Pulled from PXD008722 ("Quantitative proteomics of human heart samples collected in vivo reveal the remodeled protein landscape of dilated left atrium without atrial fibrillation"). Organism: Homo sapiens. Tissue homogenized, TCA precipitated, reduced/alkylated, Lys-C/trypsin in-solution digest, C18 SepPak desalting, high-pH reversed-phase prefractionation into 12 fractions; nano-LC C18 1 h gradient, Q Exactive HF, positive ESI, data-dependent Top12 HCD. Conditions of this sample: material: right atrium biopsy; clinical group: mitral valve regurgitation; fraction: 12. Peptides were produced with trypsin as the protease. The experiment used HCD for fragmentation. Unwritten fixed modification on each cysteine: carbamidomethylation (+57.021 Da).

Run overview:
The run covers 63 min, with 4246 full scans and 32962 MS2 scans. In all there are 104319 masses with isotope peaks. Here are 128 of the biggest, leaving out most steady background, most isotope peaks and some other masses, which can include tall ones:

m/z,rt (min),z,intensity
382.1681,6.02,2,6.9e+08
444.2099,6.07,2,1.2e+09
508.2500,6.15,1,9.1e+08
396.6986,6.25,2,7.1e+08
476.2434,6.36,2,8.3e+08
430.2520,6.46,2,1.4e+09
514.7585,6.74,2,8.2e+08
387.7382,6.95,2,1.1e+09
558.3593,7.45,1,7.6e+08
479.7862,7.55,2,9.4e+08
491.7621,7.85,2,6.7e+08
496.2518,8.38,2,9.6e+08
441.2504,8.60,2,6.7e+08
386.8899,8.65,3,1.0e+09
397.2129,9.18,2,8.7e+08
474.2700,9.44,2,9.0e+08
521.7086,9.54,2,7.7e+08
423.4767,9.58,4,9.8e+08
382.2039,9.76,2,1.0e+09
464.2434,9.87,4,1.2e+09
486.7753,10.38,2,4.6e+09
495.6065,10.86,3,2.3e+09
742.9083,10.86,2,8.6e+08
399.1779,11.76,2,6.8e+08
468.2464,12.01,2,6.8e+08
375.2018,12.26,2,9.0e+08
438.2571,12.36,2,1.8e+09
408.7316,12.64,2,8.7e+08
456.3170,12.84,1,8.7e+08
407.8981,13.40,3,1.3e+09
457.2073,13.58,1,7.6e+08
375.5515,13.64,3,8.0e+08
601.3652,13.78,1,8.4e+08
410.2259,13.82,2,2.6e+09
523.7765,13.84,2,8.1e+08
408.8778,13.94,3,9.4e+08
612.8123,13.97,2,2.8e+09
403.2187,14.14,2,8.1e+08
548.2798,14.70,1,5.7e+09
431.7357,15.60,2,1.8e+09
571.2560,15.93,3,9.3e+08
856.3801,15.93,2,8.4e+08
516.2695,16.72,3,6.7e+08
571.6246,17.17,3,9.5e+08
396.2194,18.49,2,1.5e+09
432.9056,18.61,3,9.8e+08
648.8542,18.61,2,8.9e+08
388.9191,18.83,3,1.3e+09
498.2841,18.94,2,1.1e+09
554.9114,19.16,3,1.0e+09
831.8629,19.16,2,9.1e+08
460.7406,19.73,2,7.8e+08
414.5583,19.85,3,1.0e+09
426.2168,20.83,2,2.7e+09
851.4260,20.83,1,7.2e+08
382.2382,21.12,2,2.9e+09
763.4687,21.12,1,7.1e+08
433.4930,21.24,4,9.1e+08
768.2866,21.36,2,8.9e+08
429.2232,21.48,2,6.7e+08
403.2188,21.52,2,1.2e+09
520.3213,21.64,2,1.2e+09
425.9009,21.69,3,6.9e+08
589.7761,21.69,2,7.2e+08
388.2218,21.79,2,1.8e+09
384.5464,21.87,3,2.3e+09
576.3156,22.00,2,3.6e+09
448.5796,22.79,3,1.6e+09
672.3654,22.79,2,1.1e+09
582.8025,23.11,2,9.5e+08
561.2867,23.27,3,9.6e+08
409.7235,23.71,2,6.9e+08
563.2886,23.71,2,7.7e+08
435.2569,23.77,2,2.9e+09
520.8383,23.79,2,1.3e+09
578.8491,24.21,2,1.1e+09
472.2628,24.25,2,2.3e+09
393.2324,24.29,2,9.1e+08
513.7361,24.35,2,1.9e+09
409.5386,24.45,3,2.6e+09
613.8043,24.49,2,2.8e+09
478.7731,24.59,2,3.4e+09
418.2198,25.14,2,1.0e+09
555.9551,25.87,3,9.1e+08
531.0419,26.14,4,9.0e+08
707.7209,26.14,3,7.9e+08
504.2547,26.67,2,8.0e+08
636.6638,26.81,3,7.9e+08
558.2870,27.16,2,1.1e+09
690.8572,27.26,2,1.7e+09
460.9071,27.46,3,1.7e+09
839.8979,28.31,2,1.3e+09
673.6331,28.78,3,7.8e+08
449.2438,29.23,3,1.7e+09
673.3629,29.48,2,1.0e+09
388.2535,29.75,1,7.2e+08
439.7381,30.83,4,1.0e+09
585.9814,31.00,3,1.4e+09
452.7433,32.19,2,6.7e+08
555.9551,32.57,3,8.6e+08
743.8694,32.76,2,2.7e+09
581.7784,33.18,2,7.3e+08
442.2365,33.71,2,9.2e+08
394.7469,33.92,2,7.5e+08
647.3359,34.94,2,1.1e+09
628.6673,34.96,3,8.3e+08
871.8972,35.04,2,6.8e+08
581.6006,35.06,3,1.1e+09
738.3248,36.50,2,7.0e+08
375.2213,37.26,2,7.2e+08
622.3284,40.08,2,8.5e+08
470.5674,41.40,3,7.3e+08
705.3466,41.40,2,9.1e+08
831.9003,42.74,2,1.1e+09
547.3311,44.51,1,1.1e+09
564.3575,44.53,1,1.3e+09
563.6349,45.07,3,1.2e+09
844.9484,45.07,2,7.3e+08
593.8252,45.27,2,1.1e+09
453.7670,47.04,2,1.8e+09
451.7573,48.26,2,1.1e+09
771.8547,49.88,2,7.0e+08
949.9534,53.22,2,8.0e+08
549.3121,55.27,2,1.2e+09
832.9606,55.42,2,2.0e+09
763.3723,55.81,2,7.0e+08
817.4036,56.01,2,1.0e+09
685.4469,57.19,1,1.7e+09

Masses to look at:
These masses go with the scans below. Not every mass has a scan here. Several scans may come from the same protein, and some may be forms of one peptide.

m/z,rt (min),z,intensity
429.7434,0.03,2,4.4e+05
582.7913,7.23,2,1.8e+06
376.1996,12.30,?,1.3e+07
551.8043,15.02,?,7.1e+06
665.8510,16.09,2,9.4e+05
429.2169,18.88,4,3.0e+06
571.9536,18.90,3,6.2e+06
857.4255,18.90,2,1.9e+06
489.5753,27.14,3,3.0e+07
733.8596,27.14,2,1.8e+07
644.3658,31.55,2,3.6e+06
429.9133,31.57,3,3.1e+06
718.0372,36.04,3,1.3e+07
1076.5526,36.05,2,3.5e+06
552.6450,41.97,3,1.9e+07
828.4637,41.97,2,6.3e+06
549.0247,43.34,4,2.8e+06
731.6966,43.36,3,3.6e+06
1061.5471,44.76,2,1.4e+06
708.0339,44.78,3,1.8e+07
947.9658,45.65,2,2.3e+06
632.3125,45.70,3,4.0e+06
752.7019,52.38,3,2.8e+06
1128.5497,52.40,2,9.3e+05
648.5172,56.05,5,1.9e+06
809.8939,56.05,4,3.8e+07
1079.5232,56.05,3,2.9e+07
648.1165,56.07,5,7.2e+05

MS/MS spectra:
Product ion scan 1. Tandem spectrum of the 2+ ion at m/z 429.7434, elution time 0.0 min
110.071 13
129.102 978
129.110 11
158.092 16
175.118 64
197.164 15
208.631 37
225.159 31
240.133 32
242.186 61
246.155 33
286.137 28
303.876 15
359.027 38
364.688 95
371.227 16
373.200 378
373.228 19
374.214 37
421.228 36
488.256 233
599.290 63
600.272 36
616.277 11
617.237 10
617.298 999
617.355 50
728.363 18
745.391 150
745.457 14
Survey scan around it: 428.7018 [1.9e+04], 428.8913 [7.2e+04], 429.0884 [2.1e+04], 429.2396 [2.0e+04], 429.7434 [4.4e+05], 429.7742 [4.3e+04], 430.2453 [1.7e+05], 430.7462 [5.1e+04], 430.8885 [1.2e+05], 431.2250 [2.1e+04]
Assigned peaks: 158.092 (y1-NH3), 175.118 (y1), 225.159 (b2-NH3), 242.186 (b2), 246.155 (y2), 364.688 (y6-NH3++), 371.227 (b3), 373.200 (y6++), 374.214 (y3), 421.228 (prec-NH3++), 488.256 (y4), 599.290 (y5-H2O), 600.272 (y5-NH3), 617.298 (y5), 728.363 (y6-NH3), 745.391 (y6)
Candidates, best first:
  LKENQAR, high
Protein: Myosin-6 (MYH6, P13533)

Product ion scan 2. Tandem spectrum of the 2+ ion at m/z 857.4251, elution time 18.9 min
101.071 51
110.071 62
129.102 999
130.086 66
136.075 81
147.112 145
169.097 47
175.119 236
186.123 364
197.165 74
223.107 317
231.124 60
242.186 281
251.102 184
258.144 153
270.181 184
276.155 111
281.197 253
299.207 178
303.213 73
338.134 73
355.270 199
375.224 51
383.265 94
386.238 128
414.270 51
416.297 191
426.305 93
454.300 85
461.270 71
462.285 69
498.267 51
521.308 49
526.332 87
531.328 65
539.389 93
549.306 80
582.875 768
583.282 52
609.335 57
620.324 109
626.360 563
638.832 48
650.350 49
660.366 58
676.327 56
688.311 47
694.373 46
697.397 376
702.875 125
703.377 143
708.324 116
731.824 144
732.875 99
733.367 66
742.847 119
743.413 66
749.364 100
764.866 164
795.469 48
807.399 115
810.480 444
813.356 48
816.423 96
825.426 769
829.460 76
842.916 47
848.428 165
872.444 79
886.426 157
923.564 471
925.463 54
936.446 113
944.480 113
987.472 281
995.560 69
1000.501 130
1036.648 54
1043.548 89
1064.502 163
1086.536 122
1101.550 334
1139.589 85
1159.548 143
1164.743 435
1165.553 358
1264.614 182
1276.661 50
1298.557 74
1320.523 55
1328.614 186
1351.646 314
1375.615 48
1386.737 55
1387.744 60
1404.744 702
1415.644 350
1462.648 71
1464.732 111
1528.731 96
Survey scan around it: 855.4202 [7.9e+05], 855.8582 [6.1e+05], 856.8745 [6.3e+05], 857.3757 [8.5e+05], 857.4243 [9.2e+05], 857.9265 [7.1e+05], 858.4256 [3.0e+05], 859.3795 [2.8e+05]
Assigned peaks: 101.071 (imm. Q), 136.075 (imm. Y), 169.097 (b2-NH3), 175.119 (y1), 186.123 (b2), 281.197 (b3-H2O), 299.207 (b3), 303.213 (y2), 386.238 (b4), 416.297 (y3), 521.308 (a5), 531.328 (y4), 549.306 (b5), 583.282 (y9++), 650.350 (b6), 660.366 (y5), 676.327 (y11-CH4SO++), 708.324 (y11++), 764.866 (y12++), 807.399 (y6), 825.426 (prec-CH4SO++), 848.428 (prec-H2O++), 872.444 (y7-CH4SO), 936.446 (y7), 1000.501 (y8-CH4SO), 1064.502 (y8), 1101.550 (y9-CH4SO), 1165.553 (y9), 1264.614 (y10-CH4SO), 1298.557 (b11), 1328.614 (y10), 1351.646 (y11-CH4SO), 1415.644 (y11), 1464.732 (y12-CH4SO), 1528.731 (y12)
Candidates, best first:
  GKLSYTQQ[Deamidated]M[Oxidation]EDLKR, fairly high
Protein: Myosin-6 (MYH6, P13533)

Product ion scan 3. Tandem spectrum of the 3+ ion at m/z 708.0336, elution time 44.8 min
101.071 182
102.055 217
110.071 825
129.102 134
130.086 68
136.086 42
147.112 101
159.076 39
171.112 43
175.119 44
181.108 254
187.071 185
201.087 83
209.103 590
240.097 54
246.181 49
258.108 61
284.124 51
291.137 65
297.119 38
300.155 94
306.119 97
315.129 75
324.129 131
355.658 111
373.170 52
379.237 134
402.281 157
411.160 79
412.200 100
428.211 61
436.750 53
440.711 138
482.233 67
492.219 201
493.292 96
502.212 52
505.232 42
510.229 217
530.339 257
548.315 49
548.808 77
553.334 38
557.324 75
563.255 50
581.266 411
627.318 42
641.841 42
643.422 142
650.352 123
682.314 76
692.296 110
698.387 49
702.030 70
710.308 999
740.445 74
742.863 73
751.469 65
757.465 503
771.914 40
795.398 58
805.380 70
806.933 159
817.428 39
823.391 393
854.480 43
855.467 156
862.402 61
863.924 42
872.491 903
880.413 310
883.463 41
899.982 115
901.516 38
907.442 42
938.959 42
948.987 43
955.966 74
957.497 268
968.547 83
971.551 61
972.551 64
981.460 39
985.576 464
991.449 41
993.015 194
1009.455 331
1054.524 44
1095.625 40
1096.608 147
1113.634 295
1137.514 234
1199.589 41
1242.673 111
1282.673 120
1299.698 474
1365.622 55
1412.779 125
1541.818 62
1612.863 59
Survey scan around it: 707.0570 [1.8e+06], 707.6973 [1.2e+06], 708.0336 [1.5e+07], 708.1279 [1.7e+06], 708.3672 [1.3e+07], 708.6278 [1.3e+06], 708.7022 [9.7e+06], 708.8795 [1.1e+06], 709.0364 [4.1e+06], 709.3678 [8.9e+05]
Assigned peaks: 101.071 (imm. Q), 102.055 (imm. E), 110.071 (imm. H), 129.102 (y1-H2O), 130.086 (y1-NH3), 147.112 (y1), 159.076 (internal AD-CO), 171.112 (internal VA), 181.108 (a2), 187.071 (internal AD), 201.087 (internal AE), 209.103 (b2), 240.097 (internal EQ-H2O), 246.181 (y2), 258.108 (internal EQ), 291.137 (b6++), 297.119 (internal GEQ-H2O), 300.155 (internal VAE), 306.119 (b3-H2O), 315.129 (internal GEQ), 324.129 (b3), 355.658 (b7++), 373.170 (internal ADSV), 379.237 (y6++), 402.281 (y3), 411.160 (b4), 412.200 (b8++), 428.211 (internal LGEQ), 436.750 (y7++), 440.711 (b9++), 482.233 (a5), 492.219 (b5-H2O), 493.292 (y8++), 505.232 (b10++), 510.229 (b5), 530.339 (y4), 548.315 (y9-H2O++), 548.808 (y9-NH3++), 557.324 (y9++), 563.255 (b6-H2O), 581.266 (b6), 641.841 (y11-NH3++), 643.422 (y5), 650.352 (y11++), 682.314 (a7), 692.296 (b7-H2O), 698.387 (y12-NH3++), 702.030 (prec-H2O+++), 710.308 (b7), 740.445 (y6-NH3), 757.465 (y6), 795.398 (a8), 805.380 (b8-H2O), 806.933 (y14++), 823.391 (b8), 854.480 (y7-H2O), 855.467 (y7-NH3), 862.402 (b9-H2O), 872.491 (y7), 880.413 (b9), 899.982 (y16++), 938.959 (b17++), 948.987 (y17-NH3++), 957.497 (y17++), 968.547 (y8-NH3), 981.460 (a10), 985.576 (y8), 991.449 (b10-H2O), 993.015 (y18++), 1009.455 (b10), 1095.625 (y9-H2O), 1096.608 (y9-NH3), 1113.634 (y9), 1137.514 (b11), 1242.673 (y10), 1282.673 (y11-NH3), 1299.698 (y11), 1365.622 (b13), 1412.779 (y12), 1541.818 (y13), 1612.863 (y14)
Candidates, best first:
  HADSVAELGEQIDNLQRVK, high
Protein: Myosin-6 (MYH6, P13533) (or a close relative)

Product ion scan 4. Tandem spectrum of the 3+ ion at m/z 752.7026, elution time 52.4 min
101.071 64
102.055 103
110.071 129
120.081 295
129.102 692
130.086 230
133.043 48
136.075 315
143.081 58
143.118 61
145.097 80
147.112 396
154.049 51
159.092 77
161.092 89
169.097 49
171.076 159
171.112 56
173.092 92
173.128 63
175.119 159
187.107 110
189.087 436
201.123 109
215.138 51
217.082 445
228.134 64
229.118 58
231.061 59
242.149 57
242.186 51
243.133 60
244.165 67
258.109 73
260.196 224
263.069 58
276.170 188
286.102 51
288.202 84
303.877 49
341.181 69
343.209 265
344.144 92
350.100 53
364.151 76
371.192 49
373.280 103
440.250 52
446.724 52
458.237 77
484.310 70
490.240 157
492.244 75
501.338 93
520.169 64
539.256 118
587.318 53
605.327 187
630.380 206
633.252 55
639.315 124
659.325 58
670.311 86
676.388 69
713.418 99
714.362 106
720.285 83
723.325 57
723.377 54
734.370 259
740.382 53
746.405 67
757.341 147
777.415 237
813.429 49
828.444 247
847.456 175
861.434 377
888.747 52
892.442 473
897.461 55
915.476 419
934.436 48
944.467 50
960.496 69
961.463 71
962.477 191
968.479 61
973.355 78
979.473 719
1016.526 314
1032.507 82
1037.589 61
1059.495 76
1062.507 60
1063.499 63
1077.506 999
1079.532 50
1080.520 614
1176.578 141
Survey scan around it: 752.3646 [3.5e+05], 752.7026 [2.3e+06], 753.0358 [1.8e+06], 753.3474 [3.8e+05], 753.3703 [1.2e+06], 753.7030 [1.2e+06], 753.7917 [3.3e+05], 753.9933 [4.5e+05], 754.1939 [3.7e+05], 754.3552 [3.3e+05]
Assigned peaks: 101.071 (imm. Q), 102.055 (imm. E), 120.081 (imm. F), 129.102 (y1-H2O), 130.086 (y1-NH3), 147.112 (y1), 173.128 (internal VT-CO), 189.087 (a2), 201.123 (internal VT), 215.138 (internal LE-CO), 217.082 (b2), 229.118 (internal LD), 231.061 (internal DD), 242.149 (internal QI), 242.186 (y2-H2O), 243.133 (internal LE), 258.109 (internal EQ), 260.196 (y2), 263.069 (internal N[Deamidated]M[Oxidation]), 276.170 (internal FK), 344.144 (internal LDD), 350.100 (internal SN[Deamidated]M[Oxidation]), 364.151 (b3), 371.192 (internal EQI), 373.280 (y3), 446.724 (y7++), 484.310 (y4-NH3), 490.240 (y8++), 492.244 (b4), 501.338 (y4), 520.169 (internal N[Deamidated]M[Oxidation]EQ), 539.256 (b9++), 587.318 (b5-H2O), 605.327 (b5), 630.380 (y5), 639.315 (b11++), 713.418 (y6-CH4SO), 734.370 (b6), 777.415 (y6), 828.444 (y7-CH4SO), 847.456 (b7), 892.442 (y7), 915.476 (y8-CH4SO), 944.467 (b8-H2O), 961.463 (y8-H2O), 962.477 (b8), 979.473 (y8), 1016.526 (y9-CH4SO), 1059.495 (b9-H2O), 1062.507 (y9-H2O), 1063.499 (y9-NH3), 1077.506 (b9), 1080.520 (y9), 1176.578 (b10)
Candidates, best first:
  SEFKLELDDVTSN[Deamidated]M[Oxidation]EQIIK, high
Protein: Myosin-6 (MYH6, P13533) (or a close relative)

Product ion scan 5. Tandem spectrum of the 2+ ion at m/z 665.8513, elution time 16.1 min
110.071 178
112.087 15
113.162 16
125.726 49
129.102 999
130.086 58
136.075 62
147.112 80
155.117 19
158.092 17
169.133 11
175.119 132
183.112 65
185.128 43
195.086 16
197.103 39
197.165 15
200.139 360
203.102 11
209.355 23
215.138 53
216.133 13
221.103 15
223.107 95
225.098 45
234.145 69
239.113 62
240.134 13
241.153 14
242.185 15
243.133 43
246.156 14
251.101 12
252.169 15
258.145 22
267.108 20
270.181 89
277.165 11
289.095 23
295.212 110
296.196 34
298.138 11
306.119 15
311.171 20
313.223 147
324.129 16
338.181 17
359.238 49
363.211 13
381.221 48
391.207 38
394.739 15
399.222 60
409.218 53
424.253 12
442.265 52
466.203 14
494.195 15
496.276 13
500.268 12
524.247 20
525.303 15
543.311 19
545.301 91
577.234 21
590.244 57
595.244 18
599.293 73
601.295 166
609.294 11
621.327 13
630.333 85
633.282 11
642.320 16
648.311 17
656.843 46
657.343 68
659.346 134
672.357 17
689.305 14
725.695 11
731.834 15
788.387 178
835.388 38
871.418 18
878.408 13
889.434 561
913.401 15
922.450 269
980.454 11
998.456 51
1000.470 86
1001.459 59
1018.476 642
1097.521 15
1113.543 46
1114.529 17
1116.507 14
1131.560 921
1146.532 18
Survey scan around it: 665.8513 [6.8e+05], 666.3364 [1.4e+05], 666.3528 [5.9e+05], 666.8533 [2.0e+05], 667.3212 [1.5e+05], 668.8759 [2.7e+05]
Assigned peaks: 112.087 (imm. R-NH3), 158.092 (y1-NH3), 175.119 (y1), 183.112 (b2-NH3), 185.128 (internal LA), 200.139 (b2), 215.138 (internal LQ[Deamidated]-CO), 242.185 (internal KL), 243.133 (internal LQ[Deamidated]), 246.156 (y2), 295.212 (b3-H2O), 296.196 (b3-NH3), 313.223 (b3), 359.238 (y3), 424.253 (b4-H2O), 442.265 (b4), 525.303 (b5-H2O), 543.311 (b5), 545.301 (y5), 621.327 (y11-H2O++), 630.333 (y11++), 642.320 (y6-NH3), 656.843 (prec-H2O++), 657.343 (prec-NH3++), 659.346 (y6), 672.357 (b6), 788.387 (y7), 871.418 (y8-H2O), 889.434 (y8), 1000.470 (y9-H2O), 1001.459 (y9-NH3), 1018.476 (y9), 1113.543 (y10-H2O), 1114.529 (y10-NH3), 1131.560 (y10)
Candidates, best first:
  AKLQ[Deamidated]TENGELAR, high
Protein: Myosin-6 (MYH6, P13533)

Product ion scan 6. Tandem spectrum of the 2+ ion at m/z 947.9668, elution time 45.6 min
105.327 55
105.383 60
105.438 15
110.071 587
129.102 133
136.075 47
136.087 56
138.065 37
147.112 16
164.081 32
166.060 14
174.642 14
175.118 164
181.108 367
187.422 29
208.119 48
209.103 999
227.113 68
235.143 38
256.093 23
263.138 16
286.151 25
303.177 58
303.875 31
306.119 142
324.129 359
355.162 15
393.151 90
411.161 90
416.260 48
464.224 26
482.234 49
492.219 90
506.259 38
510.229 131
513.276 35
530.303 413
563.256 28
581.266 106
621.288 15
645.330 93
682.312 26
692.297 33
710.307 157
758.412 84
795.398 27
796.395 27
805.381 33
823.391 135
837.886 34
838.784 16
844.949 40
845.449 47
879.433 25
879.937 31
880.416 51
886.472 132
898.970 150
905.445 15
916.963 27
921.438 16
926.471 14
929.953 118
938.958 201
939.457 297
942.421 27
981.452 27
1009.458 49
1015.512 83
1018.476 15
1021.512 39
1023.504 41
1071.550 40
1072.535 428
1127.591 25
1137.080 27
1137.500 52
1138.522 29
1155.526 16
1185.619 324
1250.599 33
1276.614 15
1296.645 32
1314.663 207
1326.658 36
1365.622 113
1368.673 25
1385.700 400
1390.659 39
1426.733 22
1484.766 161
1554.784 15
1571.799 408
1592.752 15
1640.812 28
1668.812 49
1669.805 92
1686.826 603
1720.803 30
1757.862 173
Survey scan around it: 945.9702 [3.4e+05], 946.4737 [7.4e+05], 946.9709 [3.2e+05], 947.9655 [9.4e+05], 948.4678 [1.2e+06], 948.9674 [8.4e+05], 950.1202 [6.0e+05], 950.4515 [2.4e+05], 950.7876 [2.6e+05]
Compared with scan 3, this peptide measures about 227.16 Da lighter. Recurring here: scan 3's b4, b5, b6, b7, b8, b9, b10 and b13. Moved by the same mass: that scan's y3 to 175.118 (y1 here), y4 to 303.177 (y2 here), y5 to 416.260 (y3 here), y6 to 530.303 (y4 here), y7 to 645.330 (y5 here).
Assigned peaks: 110.071 (imm. H), 175.118 (y1), 181.108 (a2), 209.103 (b2), 286.151 (y2-NH3), 303.177 (y2), 306.119 (b3-H2O), 324.129 (b3), 393.151 (b4-H2O), 411.161 (b4), 416.260 (y3), 482.234 (a5), 492.219 (b5-H2O), 510.229 (b5), 513.276 (y4-NH3), 530.303 (y4), 563.256 (b6-H2O), 581.266 (b6), 645.330 (y5), 682.312 (a7), 692.297 (b7-H2O), 710.307 (b7), 758.412 (y6), 795.398 (a8), 796.395 (a8 isotope), 805.381 (b8-H2O), 823.391 (b8), 879.433 (y16++), 879.937 (y16++ isotope), 880.416 (b9), 886.472 (y7), 938.958 (prec-H2O++), 939.457 (prec-NH3++), 1009.458 (b10), 1015.512 (y8), 1072.535 (y9), 1185.619 (y10), 1250.599 (b12), 1296.645 (y11-H2O), 1314.663 (y11), 1365.622 (b13), 1368.673 (y12-NH3), 1385.700 (y12), 1484.766 (y13), 1554.784 (y14-NH3), 1571.799 (y14), 1592.752 (b15), 1668.812 (y15-H2O), 1669.805 (y15-NH3), 1686.826 (y15), 1720.803 (b16), 1757.862 (y16)
Candidates, best first:
  HADSVAELGEQIDNLQR, high
Protein: Myosin-6 (MYH6, P13533) (or a close relative)

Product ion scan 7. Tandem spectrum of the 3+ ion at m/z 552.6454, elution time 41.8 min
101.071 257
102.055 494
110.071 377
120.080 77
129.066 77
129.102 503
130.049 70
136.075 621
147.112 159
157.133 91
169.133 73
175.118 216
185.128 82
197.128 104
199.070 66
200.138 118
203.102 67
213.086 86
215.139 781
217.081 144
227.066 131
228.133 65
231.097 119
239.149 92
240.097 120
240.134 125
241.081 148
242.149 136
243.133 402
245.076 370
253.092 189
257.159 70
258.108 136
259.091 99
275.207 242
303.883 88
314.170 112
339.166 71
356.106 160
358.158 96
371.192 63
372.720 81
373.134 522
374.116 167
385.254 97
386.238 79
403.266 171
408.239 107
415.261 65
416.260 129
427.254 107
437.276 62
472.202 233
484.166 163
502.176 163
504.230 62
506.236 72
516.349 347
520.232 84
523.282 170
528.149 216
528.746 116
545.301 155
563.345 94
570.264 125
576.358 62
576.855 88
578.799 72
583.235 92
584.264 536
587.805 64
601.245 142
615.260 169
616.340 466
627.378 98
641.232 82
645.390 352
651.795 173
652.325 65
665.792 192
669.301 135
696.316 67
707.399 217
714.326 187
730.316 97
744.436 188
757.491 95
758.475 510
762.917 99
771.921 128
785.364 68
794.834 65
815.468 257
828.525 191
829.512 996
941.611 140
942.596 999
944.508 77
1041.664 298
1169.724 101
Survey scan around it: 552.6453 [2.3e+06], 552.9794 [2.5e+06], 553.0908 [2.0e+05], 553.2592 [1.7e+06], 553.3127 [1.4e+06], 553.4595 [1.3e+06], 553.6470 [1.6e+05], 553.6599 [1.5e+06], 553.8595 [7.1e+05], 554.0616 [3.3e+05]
Assigned peaks: 101.071 (imm. Q), 102.055 (imm. E), 129.102 (y1-H2O), 147.112 (y1), 215.139 (a2), 243.133 (b2), 275.207 (y2), 314.170 (internal ALQ[Deamidated]), 356.106 (internal EDE-H2O), 358.158 (b3), 371.192 (internal Q[Deamidated]LQ), 373.134 (internal DEQ), 374.116 (internal EDE), 385.254 (y3-H2O), 386.238 (y3-NH3), 403.266 (y3), 415.261 (y7++), 427.254 (internal LALQ[Deamidated]), 472.202 (internal DEQV), 502.176 (internal EDEQ), 516.349 (y4), 576.855 (y10-NH3++), 615.260 (b5), 645.390 (y5), 696.316 (b6-H2O), 707.399 (y12++), 714.326 (b6), 758.475 (y6), 762.917 (y13-H2O++), 771.921 (y13++), 829.512 (y7), 942.596 (y8), 1041.664 (y9), 1169.724 (y10)
Candidates, best first:
  IEDEQVLALQ[Deamidated]LQKK, high
Protein: Myosin-6 (MYH6, P13533)

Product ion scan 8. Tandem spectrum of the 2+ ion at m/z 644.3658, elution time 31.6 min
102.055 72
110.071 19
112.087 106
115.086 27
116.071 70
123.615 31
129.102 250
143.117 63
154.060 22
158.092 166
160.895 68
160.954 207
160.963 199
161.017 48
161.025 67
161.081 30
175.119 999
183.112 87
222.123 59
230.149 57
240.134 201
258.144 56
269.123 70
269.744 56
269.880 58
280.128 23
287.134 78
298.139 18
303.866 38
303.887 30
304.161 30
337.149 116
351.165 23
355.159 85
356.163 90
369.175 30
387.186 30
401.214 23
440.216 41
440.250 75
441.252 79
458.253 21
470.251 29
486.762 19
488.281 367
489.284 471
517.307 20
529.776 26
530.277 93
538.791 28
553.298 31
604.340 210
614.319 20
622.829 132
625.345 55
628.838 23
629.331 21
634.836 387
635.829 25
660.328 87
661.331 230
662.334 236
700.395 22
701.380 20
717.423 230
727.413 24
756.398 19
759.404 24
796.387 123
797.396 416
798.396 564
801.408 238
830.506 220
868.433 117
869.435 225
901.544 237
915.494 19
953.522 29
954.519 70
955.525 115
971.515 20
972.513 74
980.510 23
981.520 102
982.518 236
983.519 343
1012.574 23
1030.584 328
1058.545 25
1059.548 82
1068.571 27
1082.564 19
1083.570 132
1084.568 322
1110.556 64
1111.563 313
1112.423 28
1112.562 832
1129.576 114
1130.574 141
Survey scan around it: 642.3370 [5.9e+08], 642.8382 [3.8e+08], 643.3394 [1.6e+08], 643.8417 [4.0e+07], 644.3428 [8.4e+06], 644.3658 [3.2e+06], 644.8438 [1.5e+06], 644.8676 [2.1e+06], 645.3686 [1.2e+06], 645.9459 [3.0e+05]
Assigned peaks: 102.055 (a1), 112.087 (imm. R-NH3), 158.092 (y1-NH3), 175.119 (y1), 230.149 (a2), 240.134 (b2-H2O), 258.144 (b2), 369.175 (b3-H2O), 387.186 (b3), 440.216 (b4-H2O), 517.307 (y4), 553.298 (b5-H2O), 604.340 (y5), 700.395 (y6-NH3), 717.423 (y6), 830.506 (y7), 901.544 (y8), 1030.584 (y9)
Candidates, best first:
  EKEALISQLTR, high
Protein: Myosin-6 (MYH6, P13533) (or a close relative)

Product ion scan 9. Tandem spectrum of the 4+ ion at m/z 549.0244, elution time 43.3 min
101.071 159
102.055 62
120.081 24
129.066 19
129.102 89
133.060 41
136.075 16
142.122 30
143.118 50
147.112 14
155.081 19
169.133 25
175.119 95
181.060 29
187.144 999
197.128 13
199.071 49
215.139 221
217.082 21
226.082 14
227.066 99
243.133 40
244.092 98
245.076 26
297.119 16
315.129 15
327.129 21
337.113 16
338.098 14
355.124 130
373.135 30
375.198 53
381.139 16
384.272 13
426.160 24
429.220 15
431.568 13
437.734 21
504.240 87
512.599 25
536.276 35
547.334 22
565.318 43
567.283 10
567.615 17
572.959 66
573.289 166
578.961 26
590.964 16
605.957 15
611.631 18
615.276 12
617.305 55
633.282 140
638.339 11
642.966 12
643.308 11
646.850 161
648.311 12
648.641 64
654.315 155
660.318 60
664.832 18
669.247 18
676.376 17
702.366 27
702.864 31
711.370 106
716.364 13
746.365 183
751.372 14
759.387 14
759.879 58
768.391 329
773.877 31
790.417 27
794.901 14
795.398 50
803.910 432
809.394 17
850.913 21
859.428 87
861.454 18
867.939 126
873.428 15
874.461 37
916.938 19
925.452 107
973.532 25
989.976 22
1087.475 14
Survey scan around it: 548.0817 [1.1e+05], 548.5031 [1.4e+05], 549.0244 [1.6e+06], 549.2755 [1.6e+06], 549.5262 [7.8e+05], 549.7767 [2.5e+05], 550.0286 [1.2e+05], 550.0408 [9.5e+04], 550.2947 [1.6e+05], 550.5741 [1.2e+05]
Assigned peaks: 101.071 (imm. Q), 102.055 (imm. E), 136.075 (imm. Y), 175.119 (y1), 187.144 (a2), 197.128 (b2-H2O), 215.139 (b2), 217.082 (internal ED-CO), 227.066 (internal ED-H2O), 243.133 (internal LE), 244.092 (internal DQ), 245.076 (internal ED), 315.129 (internal DQA), 355.124 (internal EDQ-H2O), 373.135 (internal EDQ), 375.198 (y3), 384.272 (internal RVK), 429.220 (y7-NH3++), 431.568 (y10+++), 437.734 (y7++), 504.240 (y4), 512.599 (y12+++), 536.276 (y13+++), 547.334 (internal YRVK), 565.318 (y9++), 578.961 (y14+++), 615.276 (y5-H2O), 617.305 (y15+++), 633.282 (y5), 638.339 (y10-NH3++), 646.850 (y10++), 660.318 (b11++), 702.366 (y11-H2O++), 702.864 (y11-NH3++), 711.370 (y11++), 746.365 (y6), 759.387 (y12-H2O++), 759.879 (y12-NH3++), 768.391 (y12++), 794.901 (y13-H2O++), 795.398 (y13-NH3++), 803.910 (y13++), 859.428 (y14-NH3++), 867.939 (y14++), 874.461 (y7), 916.938 (y15-NH3++), 925.452 (y15++), 973.532 (y8), 989.976 (y16++)
Candidates, best first:
  TLEDQANEYRVKLEEAQ[Deamidated]R, high
Protein: Myosin-6 (MYH6, P13533)

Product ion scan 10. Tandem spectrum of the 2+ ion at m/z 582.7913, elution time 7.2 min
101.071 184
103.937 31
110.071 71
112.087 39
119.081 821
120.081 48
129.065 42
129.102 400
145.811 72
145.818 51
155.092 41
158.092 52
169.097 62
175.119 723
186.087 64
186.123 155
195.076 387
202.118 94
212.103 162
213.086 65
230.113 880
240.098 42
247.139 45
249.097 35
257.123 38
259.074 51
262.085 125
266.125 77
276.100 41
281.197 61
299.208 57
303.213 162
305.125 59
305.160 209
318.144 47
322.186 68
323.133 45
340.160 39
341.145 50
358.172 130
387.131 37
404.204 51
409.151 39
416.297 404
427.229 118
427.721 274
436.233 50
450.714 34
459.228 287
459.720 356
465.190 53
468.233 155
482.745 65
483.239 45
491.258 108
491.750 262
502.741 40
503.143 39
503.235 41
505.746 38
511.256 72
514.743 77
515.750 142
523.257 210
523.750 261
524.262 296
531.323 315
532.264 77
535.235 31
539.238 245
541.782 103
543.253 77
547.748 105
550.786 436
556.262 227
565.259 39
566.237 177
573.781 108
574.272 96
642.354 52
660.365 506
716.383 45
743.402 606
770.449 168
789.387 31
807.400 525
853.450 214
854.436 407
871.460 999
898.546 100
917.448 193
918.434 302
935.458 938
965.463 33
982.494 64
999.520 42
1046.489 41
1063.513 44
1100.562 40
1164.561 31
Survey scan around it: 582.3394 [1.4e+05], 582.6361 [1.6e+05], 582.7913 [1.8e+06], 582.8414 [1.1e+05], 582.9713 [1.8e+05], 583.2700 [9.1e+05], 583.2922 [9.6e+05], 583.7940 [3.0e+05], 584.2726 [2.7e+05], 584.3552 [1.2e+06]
Compared with scan 2, this peptide measures about 549.27 Da lighter. Shared peaks include that scan's y1, y2, y3, y4, y5 and y6.
Assigned peaks: 101.071 (imm. Q), 112.087 (imm. R-NH3), 158.092 (y1-NH3), 175.119 (y1), 202.118 (a2), 212.103 (b2-H2O), 213.086 (b2-NH3), 230.113 (b2), 257.123 (internal QQ), 276.100 (internal QM[Oxidation]), 303.213 (y2), 340.160 (b3-H2O), 341.145 (b3-NH3), 358.172 (b3), 404.204 (y6++), 416.297 (y3), 436.233 (y7-CH4SO++), 459.228 (y7-H2O++), 459.720 (y7-NH3++), 468.233 (y7++), 523.257 (y8-H2O++), 523.750 (y8-NH3++), 531.323 (y4), 532.264 (y8++), 550.786 (prec-CH4SO++), 573.781 (prec-H2O++), 574.272 (prec-NH3++), 642.354 (y5-H2O), 660.365 (y5), 743.402 (y6-CH4SO), 789.387 (y6-H2O), 807.400 (y6), 871.460 (y7-CH4SO), 917.448 (y7-H2O), 918.434 (y7-NH3), 935.458 (y7), 999.520 (y8-CH4SO), 1046.489 (y8-NH3), 1063.513 (y8), 1164.561 (prec)
Candidates, best first:
  TQQM[Oxidation]EDLKR, fairly high
Protein: Myosin-6 (MYH6, P13533)

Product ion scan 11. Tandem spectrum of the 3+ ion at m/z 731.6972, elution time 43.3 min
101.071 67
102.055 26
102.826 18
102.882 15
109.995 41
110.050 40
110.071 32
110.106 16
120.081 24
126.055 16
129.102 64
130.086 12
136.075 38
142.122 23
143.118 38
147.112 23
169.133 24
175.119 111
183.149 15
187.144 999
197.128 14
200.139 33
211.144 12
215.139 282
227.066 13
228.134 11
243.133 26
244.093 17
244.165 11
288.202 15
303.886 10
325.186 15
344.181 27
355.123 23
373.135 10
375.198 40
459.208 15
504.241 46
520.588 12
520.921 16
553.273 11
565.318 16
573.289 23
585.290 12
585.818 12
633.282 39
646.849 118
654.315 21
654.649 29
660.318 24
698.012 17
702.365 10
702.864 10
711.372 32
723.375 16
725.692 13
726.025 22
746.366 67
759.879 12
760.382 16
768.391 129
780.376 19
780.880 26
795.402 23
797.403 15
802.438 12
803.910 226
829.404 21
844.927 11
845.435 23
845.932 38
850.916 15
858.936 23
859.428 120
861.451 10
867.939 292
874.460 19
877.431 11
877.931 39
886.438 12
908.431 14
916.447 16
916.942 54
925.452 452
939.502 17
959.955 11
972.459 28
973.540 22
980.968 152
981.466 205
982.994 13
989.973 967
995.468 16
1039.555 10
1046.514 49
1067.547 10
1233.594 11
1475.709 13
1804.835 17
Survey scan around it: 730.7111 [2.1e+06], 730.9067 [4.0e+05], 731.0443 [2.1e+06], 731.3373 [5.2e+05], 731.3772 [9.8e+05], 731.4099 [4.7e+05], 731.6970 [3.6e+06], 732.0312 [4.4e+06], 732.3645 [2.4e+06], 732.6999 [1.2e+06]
The same neutral mass as scan 9, at another charge and at about the same time. Shared peaks include that scan's y9++, y10++, y11++, y12++, y13++, y14++, y15++ and y16++.
Assigned peaks: 101.071 (imm. Q), 102.055 (imm. E), 136.075 (imm. Y), 175.119 (y1), 187.144 (a2), 197.128 (b2-H2O), 215.139 (b2), 243.133 (internal LE), 244.093 (internal DQ), 344.181 (b3), 355.123 (internal EDQ-H2O), 373.135 (internal EDQ), 375.198 (y3), 459.208 (b4), 504.241 (y4), 565.318 (y9++), 633.282 (y5), 646.849 (y10++), 660.318 (b11++), 698.012 (y17+++), 702.365 (y11-H2O++), 702.864 (y11-NH3++), 711.372 (y11++), 725.692 (prec-H2O+++), 726.025 (prec-NH3+++), 746.366 (y6), 759.879 (y12-NH3++), 760.382 (y12-NH3++ isotope), 768.391 (y12++), 795.402 (y13-NH3++), 803.910 (y13++), 858.936 (y14-H2O++), 859.428 (y14-NH3++), 867.939 (y14++), 874.460 (y7), 916.447 (y15-H2O++), 916.942 (y15-NH3++), 925.452 (y15++), 980.968 (y16-H2O++), 981.466 (y16-NH3++), 989.973 (y16++), 1046.514 (y17++)
Candidates, best first:
  TLEDQANEYRVKLEEAQ[Deamidated]R, high
Protein: Myosin-6 (MYH6, P13533)

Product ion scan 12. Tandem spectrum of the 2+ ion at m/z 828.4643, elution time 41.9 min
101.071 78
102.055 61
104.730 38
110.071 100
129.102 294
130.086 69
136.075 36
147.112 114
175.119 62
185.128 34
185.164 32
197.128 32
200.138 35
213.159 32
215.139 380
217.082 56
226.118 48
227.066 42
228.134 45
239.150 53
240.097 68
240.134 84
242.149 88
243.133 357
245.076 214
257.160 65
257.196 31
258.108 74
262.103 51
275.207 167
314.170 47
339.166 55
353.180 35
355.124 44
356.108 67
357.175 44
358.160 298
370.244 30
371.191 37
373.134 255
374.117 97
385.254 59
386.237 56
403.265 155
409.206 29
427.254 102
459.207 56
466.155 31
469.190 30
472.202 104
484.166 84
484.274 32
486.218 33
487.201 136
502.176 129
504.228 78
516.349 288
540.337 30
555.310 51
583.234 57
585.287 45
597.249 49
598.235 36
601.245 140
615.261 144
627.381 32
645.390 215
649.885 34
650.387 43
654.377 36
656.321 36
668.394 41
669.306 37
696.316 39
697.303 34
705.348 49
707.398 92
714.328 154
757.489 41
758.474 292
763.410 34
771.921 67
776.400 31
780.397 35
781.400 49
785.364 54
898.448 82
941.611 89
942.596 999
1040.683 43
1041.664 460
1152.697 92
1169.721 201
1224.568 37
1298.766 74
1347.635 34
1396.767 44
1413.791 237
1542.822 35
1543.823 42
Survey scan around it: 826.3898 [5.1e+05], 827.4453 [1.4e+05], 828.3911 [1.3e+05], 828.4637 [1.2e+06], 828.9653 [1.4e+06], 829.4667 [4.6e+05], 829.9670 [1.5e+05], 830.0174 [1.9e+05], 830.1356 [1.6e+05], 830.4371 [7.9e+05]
Same neutral mass as scan 7, in a different charge state and at about the same time. Recurring here: scan 7's y4, y5, y6, y8, y9, y10, y12++ and y13++.
Assigned peaks: 101.071 (imm. Q), 102.055 (imm. E), 129.102 (y1-H2O), 130.086 (y1-NH3), 147.112 (y1), 185.128 (internal LA), 185.164 (internal VL-CO), 200.138 (internal QV-CO), 213.159 (internal VL), 215.139 (a2), 217.082 (internal ED-CO), 227.066 (internal ED-H2O), 228.134 (internal QV), 240.097 (internal EQ-H2O), 242.149 (internal LQ), 243.133 (b2), 245.076 (internal ED), 257.160 (internal QK), 257.196 (y2-H2O), 258.108 (internal EQ), 275.207 (y2), 314.170 (internal ALQ[Deamidated]), 339.166 (internal EQV-H2O), 355.124 (internal DEQ-H2O), 356.108 (internal EDE-H2O), 357.175 (internal EQV), 358.160 (b3), 370.244 (internal LQK), 371.191 (internal Q[Deamidated]LQ), 373.134 (internal DEQ), 374.117 (internal EDE), 385.254 (y3-H2O), 386.237 (y3-NH3), 403.265 (y3), 427.254 (internal LALQ[Deamidated]), 459.207 (a4), 469.190 (b4-H2O), 472.202 (internal DEQV), 484.274 (internal LQ[Deamidated]LQ), 487.201 (b4), 502.176 (internal EDEQ), 516.349 (y4), 597.249 (b5-H2O), 598.235 (b5-NH3), 615.261 (b5), 645.390 (y5), 649.885 (y11++), 650.387 (y11++ isotope), 696.316 (b6-H2O), 697.303 (b6-NH3), 707.398 (y12++), 714.328 (b6), 758.474 (y6), 763.410 (y13-NH3++), 771.921 (y13++), 898.448 (b8), 942.596 (y8), 1041.664 (y9), 1152.697 (y10-NH3), 1169.721 (y10), 1298.766 (y11), 1396.767 (y12-NH3), 1413.791 (y12), 1542.822 (y13), 1543.823 (y13 isotope)
Candidates, best first:
  IEDEQVLALQ[Deamidated]LQKK, high
Protein: Myosin-6 (MYH6, P13533)

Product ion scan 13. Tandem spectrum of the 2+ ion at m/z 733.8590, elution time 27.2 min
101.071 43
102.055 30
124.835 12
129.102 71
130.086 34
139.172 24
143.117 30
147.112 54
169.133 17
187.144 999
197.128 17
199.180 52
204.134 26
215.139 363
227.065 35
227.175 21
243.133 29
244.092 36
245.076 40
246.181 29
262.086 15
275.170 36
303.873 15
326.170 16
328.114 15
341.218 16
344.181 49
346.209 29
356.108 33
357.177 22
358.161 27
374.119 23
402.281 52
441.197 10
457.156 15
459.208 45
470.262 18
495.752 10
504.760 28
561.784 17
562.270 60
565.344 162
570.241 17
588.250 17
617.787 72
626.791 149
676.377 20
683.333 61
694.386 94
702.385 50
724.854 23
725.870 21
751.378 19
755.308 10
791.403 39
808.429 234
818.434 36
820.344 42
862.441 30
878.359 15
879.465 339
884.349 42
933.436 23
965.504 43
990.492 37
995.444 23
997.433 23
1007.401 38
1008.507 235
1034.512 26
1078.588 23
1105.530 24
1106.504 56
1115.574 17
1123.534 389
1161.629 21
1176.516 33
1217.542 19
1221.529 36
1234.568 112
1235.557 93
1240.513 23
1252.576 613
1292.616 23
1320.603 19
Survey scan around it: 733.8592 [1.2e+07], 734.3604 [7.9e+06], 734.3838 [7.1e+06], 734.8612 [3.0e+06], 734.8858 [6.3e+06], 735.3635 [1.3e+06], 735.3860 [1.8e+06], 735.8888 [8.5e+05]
Against scan 9, this peptide measures about 726.37 Da lighter. Recurring here: that scan's b2. Moved by the same mass, divided by the ion's charge: that scan's y14++ to 504.760 (y8++ here), y15++ to 562.270 (y9++ here), y16++ to 626.791 (y10++ here).
Assigned peaks: 102.055 (imm. E), 129.102 (y1-H2O), 130.086 (y1-NH3), 147.112 (y1), 187.144 (a2), 197.128 (b2-H2O), 215.139 (b2), 227.065 (internal ED-H2O), 243.133 (internal LE), 244.092 (internal NE), 245.076 (internal ED), 246.181 (y2), 326.170 (b3-H2O), 344.181 (b3), 356.108 (internal EDQ[Deamidated]-H2O), 358.161 (internal LED), 374.119 (internal EDQ[Deamidated]), 402.281 (y3), 441.197 (b4-H2O), 459.208 (b4), 495.752 (y8-H2O++), 504.760 (y8++), 562.270 (y9++), 565.344 (y4), 570.241 (b5-H2O), 588.250 (b5), 617.787 (y10-H2O++), 626.791 (y10++), 676.377 (y5-H2O), 683.333 (y11++), 694.386 (y5), 724.854 (prec-H2O++), 791.403 (y6-NH3), 808.429 (y6), 862.441 (y7-NH3), 879.465 (y7), 990.492 (y8-H2O), 1008.507 (y8), 1105.530 (y9-H2O), 1106.504 (y9-NH3), 1123.534 (y9), 1221.529 (b10), 1234.568 (y10-H2O), 1235.557 (y10-NH3), 1252.576 (y10), 1292.616 (a11), 1320.603 (b11)
Candidates, best first:
  TLEDQ[Deamidated]ANEYRVK, high
Protein: Myosin-6 (MYH6, P13533)

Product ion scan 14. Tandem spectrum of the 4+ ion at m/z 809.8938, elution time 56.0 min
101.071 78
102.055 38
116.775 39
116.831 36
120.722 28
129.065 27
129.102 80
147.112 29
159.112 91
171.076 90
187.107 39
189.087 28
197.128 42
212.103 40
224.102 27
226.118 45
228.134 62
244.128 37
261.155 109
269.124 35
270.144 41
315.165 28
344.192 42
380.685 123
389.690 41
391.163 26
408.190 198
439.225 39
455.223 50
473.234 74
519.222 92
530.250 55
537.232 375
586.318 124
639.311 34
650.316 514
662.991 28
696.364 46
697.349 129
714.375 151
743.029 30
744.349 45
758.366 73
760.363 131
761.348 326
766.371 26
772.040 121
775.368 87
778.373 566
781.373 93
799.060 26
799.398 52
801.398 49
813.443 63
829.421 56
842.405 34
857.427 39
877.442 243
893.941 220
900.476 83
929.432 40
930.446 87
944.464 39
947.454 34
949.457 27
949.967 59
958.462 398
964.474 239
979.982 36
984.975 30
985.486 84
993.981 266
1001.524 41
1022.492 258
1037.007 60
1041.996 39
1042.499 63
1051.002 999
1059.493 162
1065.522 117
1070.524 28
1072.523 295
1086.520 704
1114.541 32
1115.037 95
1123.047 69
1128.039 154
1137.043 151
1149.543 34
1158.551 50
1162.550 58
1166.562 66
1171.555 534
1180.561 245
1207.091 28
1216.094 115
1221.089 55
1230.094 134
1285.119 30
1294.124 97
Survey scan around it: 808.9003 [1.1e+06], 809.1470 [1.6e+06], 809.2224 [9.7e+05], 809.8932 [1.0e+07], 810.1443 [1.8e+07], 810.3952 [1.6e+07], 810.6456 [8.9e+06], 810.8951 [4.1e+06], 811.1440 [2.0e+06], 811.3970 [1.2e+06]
Assigned peaks: 101.071 (imm. Q), 102.055 (imm. E), 129.065 (internal AG), 129.102 (y1-H2O), 147.112 (y1), 159.112 (internal SV-CO), 171.076 (internal TS-H2O), 187.107 (internal SV), 189.087 (internal TS), 228.134 (internal VQ), 244.128 (y2-NH3), 261.155 (y2), 315.165 (internal SVQ), 344.192 (y3-CH4SO), 380.685 (y6-H2O++), 389.690 (y6++), 391.163 (y3-NH3), 408.190 (y3), 439.225 (y7++), 473.234 (y4-CH4SO), 519.222 (y4-H2O), 530.250 (b9++), 537.232 (y4), 586.318 (y5-CH4SO), 639.311 (b16+++), 650.316 (y5), 662.991 (b17+++), 714.375 (y6-CH4SO), 758.366 (b21+++), 760.363 (y6-H2O), 761.348 (y6-NH3), 778.373 (y6), 813.443 (y7-CH4SO), 829.421 (b14++), 877.442 (y7), 893.941 (b15++), 900.476 (y8-CH4SO), 930.446 (b8), 947.454 (y8-NH3), 949.457 (b16-H2O++), 949.967 (b16-H2O++ isotope), 958.462 (b16++), 964.474 (y8), 984.975 (b17-H2O++), 993.981 (b17++), 1001.524 (y9-CH4SO), 1022.492 (b18++), 1041.996 (b19-H2O++), 1042.499 (b19-H2O++ isotope), 1051.002 (b19++), 1059.493 (b9), 1065.522 (y9), 1086.520 (b20++), 1128.039 (b21-H2O++), 1137.043 (b21++), 1171.555 (b22-H2O++), 1180.561 (b22++), 1221.089 (b23-H2O++), 1230.094 (b23++), 1285.119 (b24-H2O++), 1294.124 (b24++)
Candidates, best first:
  SDLSRELEEISERLEEAGGATSVQIEM[Oxidation]NK, high
Protein: Myosin-6 (MYH6, P13533) (or a close relative)

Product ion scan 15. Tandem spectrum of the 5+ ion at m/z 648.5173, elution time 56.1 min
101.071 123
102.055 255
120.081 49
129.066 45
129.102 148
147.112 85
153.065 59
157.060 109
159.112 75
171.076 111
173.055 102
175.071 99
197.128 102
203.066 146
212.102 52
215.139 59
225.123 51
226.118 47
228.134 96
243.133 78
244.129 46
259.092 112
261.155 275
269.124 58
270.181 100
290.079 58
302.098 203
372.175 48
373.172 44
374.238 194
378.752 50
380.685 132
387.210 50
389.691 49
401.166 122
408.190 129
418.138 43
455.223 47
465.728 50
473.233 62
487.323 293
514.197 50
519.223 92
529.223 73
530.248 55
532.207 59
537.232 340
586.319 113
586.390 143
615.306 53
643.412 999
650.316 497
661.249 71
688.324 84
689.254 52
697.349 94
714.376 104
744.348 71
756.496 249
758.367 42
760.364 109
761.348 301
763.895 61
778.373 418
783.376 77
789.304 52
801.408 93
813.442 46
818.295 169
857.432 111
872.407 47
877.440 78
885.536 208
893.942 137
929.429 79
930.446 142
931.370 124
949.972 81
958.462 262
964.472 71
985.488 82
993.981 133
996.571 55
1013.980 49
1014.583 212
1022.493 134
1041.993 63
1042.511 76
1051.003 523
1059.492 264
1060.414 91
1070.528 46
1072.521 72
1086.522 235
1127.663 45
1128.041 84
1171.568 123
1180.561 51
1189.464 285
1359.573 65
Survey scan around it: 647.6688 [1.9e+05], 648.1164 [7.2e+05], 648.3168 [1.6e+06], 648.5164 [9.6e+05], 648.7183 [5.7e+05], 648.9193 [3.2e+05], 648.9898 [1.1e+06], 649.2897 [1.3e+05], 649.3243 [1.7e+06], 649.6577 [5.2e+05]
Assigned peaks: 101.071 (imm. Q), 102.055 (imm. E), 129.066 (internal AG), 129.102 (y1-H2O), 147.112 (y1), 175.071 (a2), 203.066 (b2), 215.139 (internal EL-CO), 225.123 (internal EL-H2O), 228.134 (internal VQ), 243.133 (internal EL), 244.129 (y2-NH3), 259.092 (internal EE), 261.155 (y2), 372.175 (internal ELE), 380.685 (y6-H2O++), 389.691 (y6++), 408.190 (y3), 465.728 (b8++), 473.233 (y4-CH4SO), 519.223 (y4-H2O), 530.248 (b9++), 537.232 (y4), 586.319 (y5-CH4SO), 650.316 (y5), 688.324 (b6), 714.376 (y6-CH4SO), 758.367 (b21+++), 760.364 (y6-H2O), 761.348 (y6-NH3), 778.373 (y6), 801.408 (b7), 813.442 (y7-CH4SO), 877.440 (y7), 893.942 (b15++), 930.446 (b8), 958.462 (b16++), 964.472 (y8), 993.981 (b17++), 1013.980 (b18-NH3++), 1022.493 (b18++), 1041.993 (b19-H2O++), 1051.003 (b19++), 1059.492 (b9), 1086.522 (b20++), 1128.041 (b21-H2O++), 1180.561 (b22++)
Candidates, best first:
  SDLSRELEEISERLEEAGGATSVQIEM[Oxidation]NK with an M+2 precursor, high
Protein: Myosin-6 (MYH6, P13533) (or a close relative)

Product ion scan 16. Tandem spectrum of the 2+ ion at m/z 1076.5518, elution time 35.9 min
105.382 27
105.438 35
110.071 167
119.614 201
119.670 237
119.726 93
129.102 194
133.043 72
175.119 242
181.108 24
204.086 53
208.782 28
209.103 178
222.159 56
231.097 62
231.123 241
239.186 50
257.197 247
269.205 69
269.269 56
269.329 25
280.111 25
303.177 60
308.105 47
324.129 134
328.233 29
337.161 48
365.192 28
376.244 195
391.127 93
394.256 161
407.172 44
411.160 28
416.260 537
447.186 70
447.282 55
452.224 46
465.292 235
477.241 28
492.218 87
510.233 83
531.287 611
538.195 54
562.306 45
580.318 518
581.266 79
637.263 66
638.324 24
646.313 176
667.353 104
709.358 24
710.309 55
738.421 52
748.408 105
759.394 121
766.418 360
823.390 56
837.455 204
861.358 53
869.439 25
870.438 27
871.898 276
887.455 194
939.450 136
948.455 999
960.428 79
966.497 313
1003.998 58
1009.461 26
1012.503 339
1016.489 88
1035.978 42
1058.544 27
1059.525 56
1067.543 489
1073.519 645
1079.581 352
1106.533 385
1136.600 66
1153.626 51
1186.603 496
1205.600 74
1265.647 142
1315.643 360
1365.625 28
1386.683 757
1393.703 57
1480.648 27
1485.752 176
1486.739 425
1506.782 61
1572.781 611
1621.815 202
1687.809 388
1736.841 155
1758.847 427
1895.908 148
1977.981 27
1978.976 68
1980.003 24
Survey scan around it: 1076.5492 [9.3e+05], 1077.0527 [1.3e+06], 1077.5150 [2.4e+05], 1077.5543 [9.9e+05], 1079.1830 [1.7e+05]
Compared with scan 6, this peptide measures about 257.17 Da heavier. Recurring here: that scan's y1, y2 and y3. Shifted by that mass: scan 6's b16 to 1977.981 (b18 here).
Assigned peaks: 110.071 (imm. H), 175.119 (y1), 181.108 (internal HA-CO), 209.103 (internal HA), 239.186 (b2-H2O), 257.197 (b2), 303.177 (y2), 324.129 (internal HAD), 376.244 (b3-H2O), 394.256 (b3), 411.160 (internal HADS), 416.260 (y3), 447.282 (b4-H2O), 452.224 (internal KHAD), 465.292 (b4), 531.287 (y4), 562.306 (b5-H2O), 580.318 (b5), 646.313 (y5), 667.353 (b6), 738.421 (a7), 748.408 (b7-H2O), 759.394 (y6), 766.418 (b7), 837.455 (b8), 869.439 (y7-H2O), 870.438 (y7-H2O isotope), 887.455 (y7), 939.450 (y17-H2O++), 948.455 (y17++), 966.497 (b9), 1003.998 (y18-NH3++), 1012.503 (y18++), 1016.489 (y8), 1067.543 (prec-H2O++), 1073.519 (y9), 1079.581 (b10), 1136.600 (b11), 1186.603 (y10), 1265.647 (b12), 1315.643 (y11), 1386.683 (y12), 1393.703 (b13), 1485.752 (y13), 1506.782 (b14), 1572.781 (y14), 1621.815 (b15), 1687.809 (y15), 1736.841 (b16), 1758.847 (y16), 1895.908 (y17), 1977.981 (b18)
Candidates, best first:
  KKHADSVAELGEQIDN[Deamidated]LQR, high
Protein: Myosin-6 (MYH6, P13533) (or a close relative)

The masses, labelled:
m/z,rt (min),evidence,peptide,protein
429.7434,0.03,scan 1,LKENQAR,MYH6
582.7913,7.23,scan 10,TQQM[Oxidation]EDLKR,MYH6
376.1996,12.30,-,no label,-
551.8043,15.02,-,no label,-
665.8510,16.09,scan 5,AKLQ[Deamidated]TENGELAR,MYH6
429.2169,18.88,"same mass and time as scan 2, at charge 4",GKLSYTQQ[Deamidated]M[Oxidation]EDLKR,MYH6
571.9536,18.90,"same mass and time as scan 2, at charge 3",GKLSYTQQ[Deamidated]M[Oxidation]EDLKR,MYH6
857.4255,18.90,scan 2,GKLSYTQQ[Deamidated]M[Oxidation]EDLKR,MYH6
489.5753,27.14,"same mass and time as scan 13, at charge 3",TLEDQ[Deamidated]ANEYRVK,MYH6
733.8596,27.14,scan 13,TLEDQ[Deamidated]ANEYRVK,MYH6
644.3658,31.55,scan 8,EKEALISQLTR,MYH6 (or a close relative)
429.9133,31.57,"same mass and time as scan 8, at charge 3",EKEALISQLTR,MYH6 (or a close relative)
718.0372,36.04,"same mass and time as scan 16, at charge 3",KKHADSVAELGEQIDN[Deamidated]LQR,MYH6 (or a close relative)
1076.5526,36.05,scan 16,KKHADSVAELGEQIDN[Deamidated]LQR,MYH6 (or a close relative)
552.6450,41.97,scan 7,IEDEQVLALQ[Deamidated]LQKK,MYH6
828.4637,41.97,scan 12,IEDEQVLALQ[Deamidated]LQKK,MYH6
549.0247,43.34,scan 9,TLEDQANEYRVKLEEAQ[Deamidated]R,MYH6
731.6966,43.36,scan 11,TLEDQANEYRVKLEEAQ[Deamidated]R,MYH6
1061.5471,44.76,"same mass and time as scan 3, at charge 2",HADSVAELGEQIDNLQRVK,MYH6 (or a close relative)
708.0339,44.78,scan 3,HADSVAELGEQIDNLQRVK,MYH6 (or a close relative)
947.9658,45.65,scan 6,HADSVAELGEQIDNLQR,MYH6 (or a close relative)
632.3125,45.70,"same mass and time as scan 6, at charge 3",HADSVAELGEQIDNLQR,MYH6 (or a close relative)
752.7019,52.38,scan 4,SEFKLELDDVTSN[Deamidated]M[Oxidation]EQIIK,MYH6 (or a close relative)
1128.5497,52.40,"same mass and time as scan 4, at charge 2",SEFKLELDDVTSN[Deamidated]M[Oxidation]EQIIK,MYH6 (or a close relative)
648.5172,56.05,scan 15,SDLSRELEEISERLEEAGGATSVQIEM[Oxidation]NK with an M+2 precursor,MYH6 (or a close relative)
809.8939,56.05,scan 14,SDLSRELEEISERLEEAGGATSVQIEM[Oxidation]NK,MYH6 (or a close relative)
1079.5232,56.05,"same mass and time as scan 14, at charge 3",SDLSRELEEISERLEEAGGATSVQIEM[Oxidation]NK,MYH6 (or a close relative)
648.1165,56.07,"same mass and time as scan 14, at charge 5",SDLSRELEEISERLEEAGGATSVQIEM[Oxidation]NK,MYH6 (or a close relative)

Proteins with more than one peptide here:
- Scans 1, 2, 3, 4, 5, 6, 7, 8, 9, 10, 11, 12, 13, 14, 15 and 16: 13 peptides of Myosin-6 (MYH6, P13533). These scans cover residues 1096-1116, 1139-1167, 1196-1216, 1224-1242, 1253-1270, 1280-1291 and 1295-1319 of its 1939 residues. 6 of the peptides could also come from a close relative.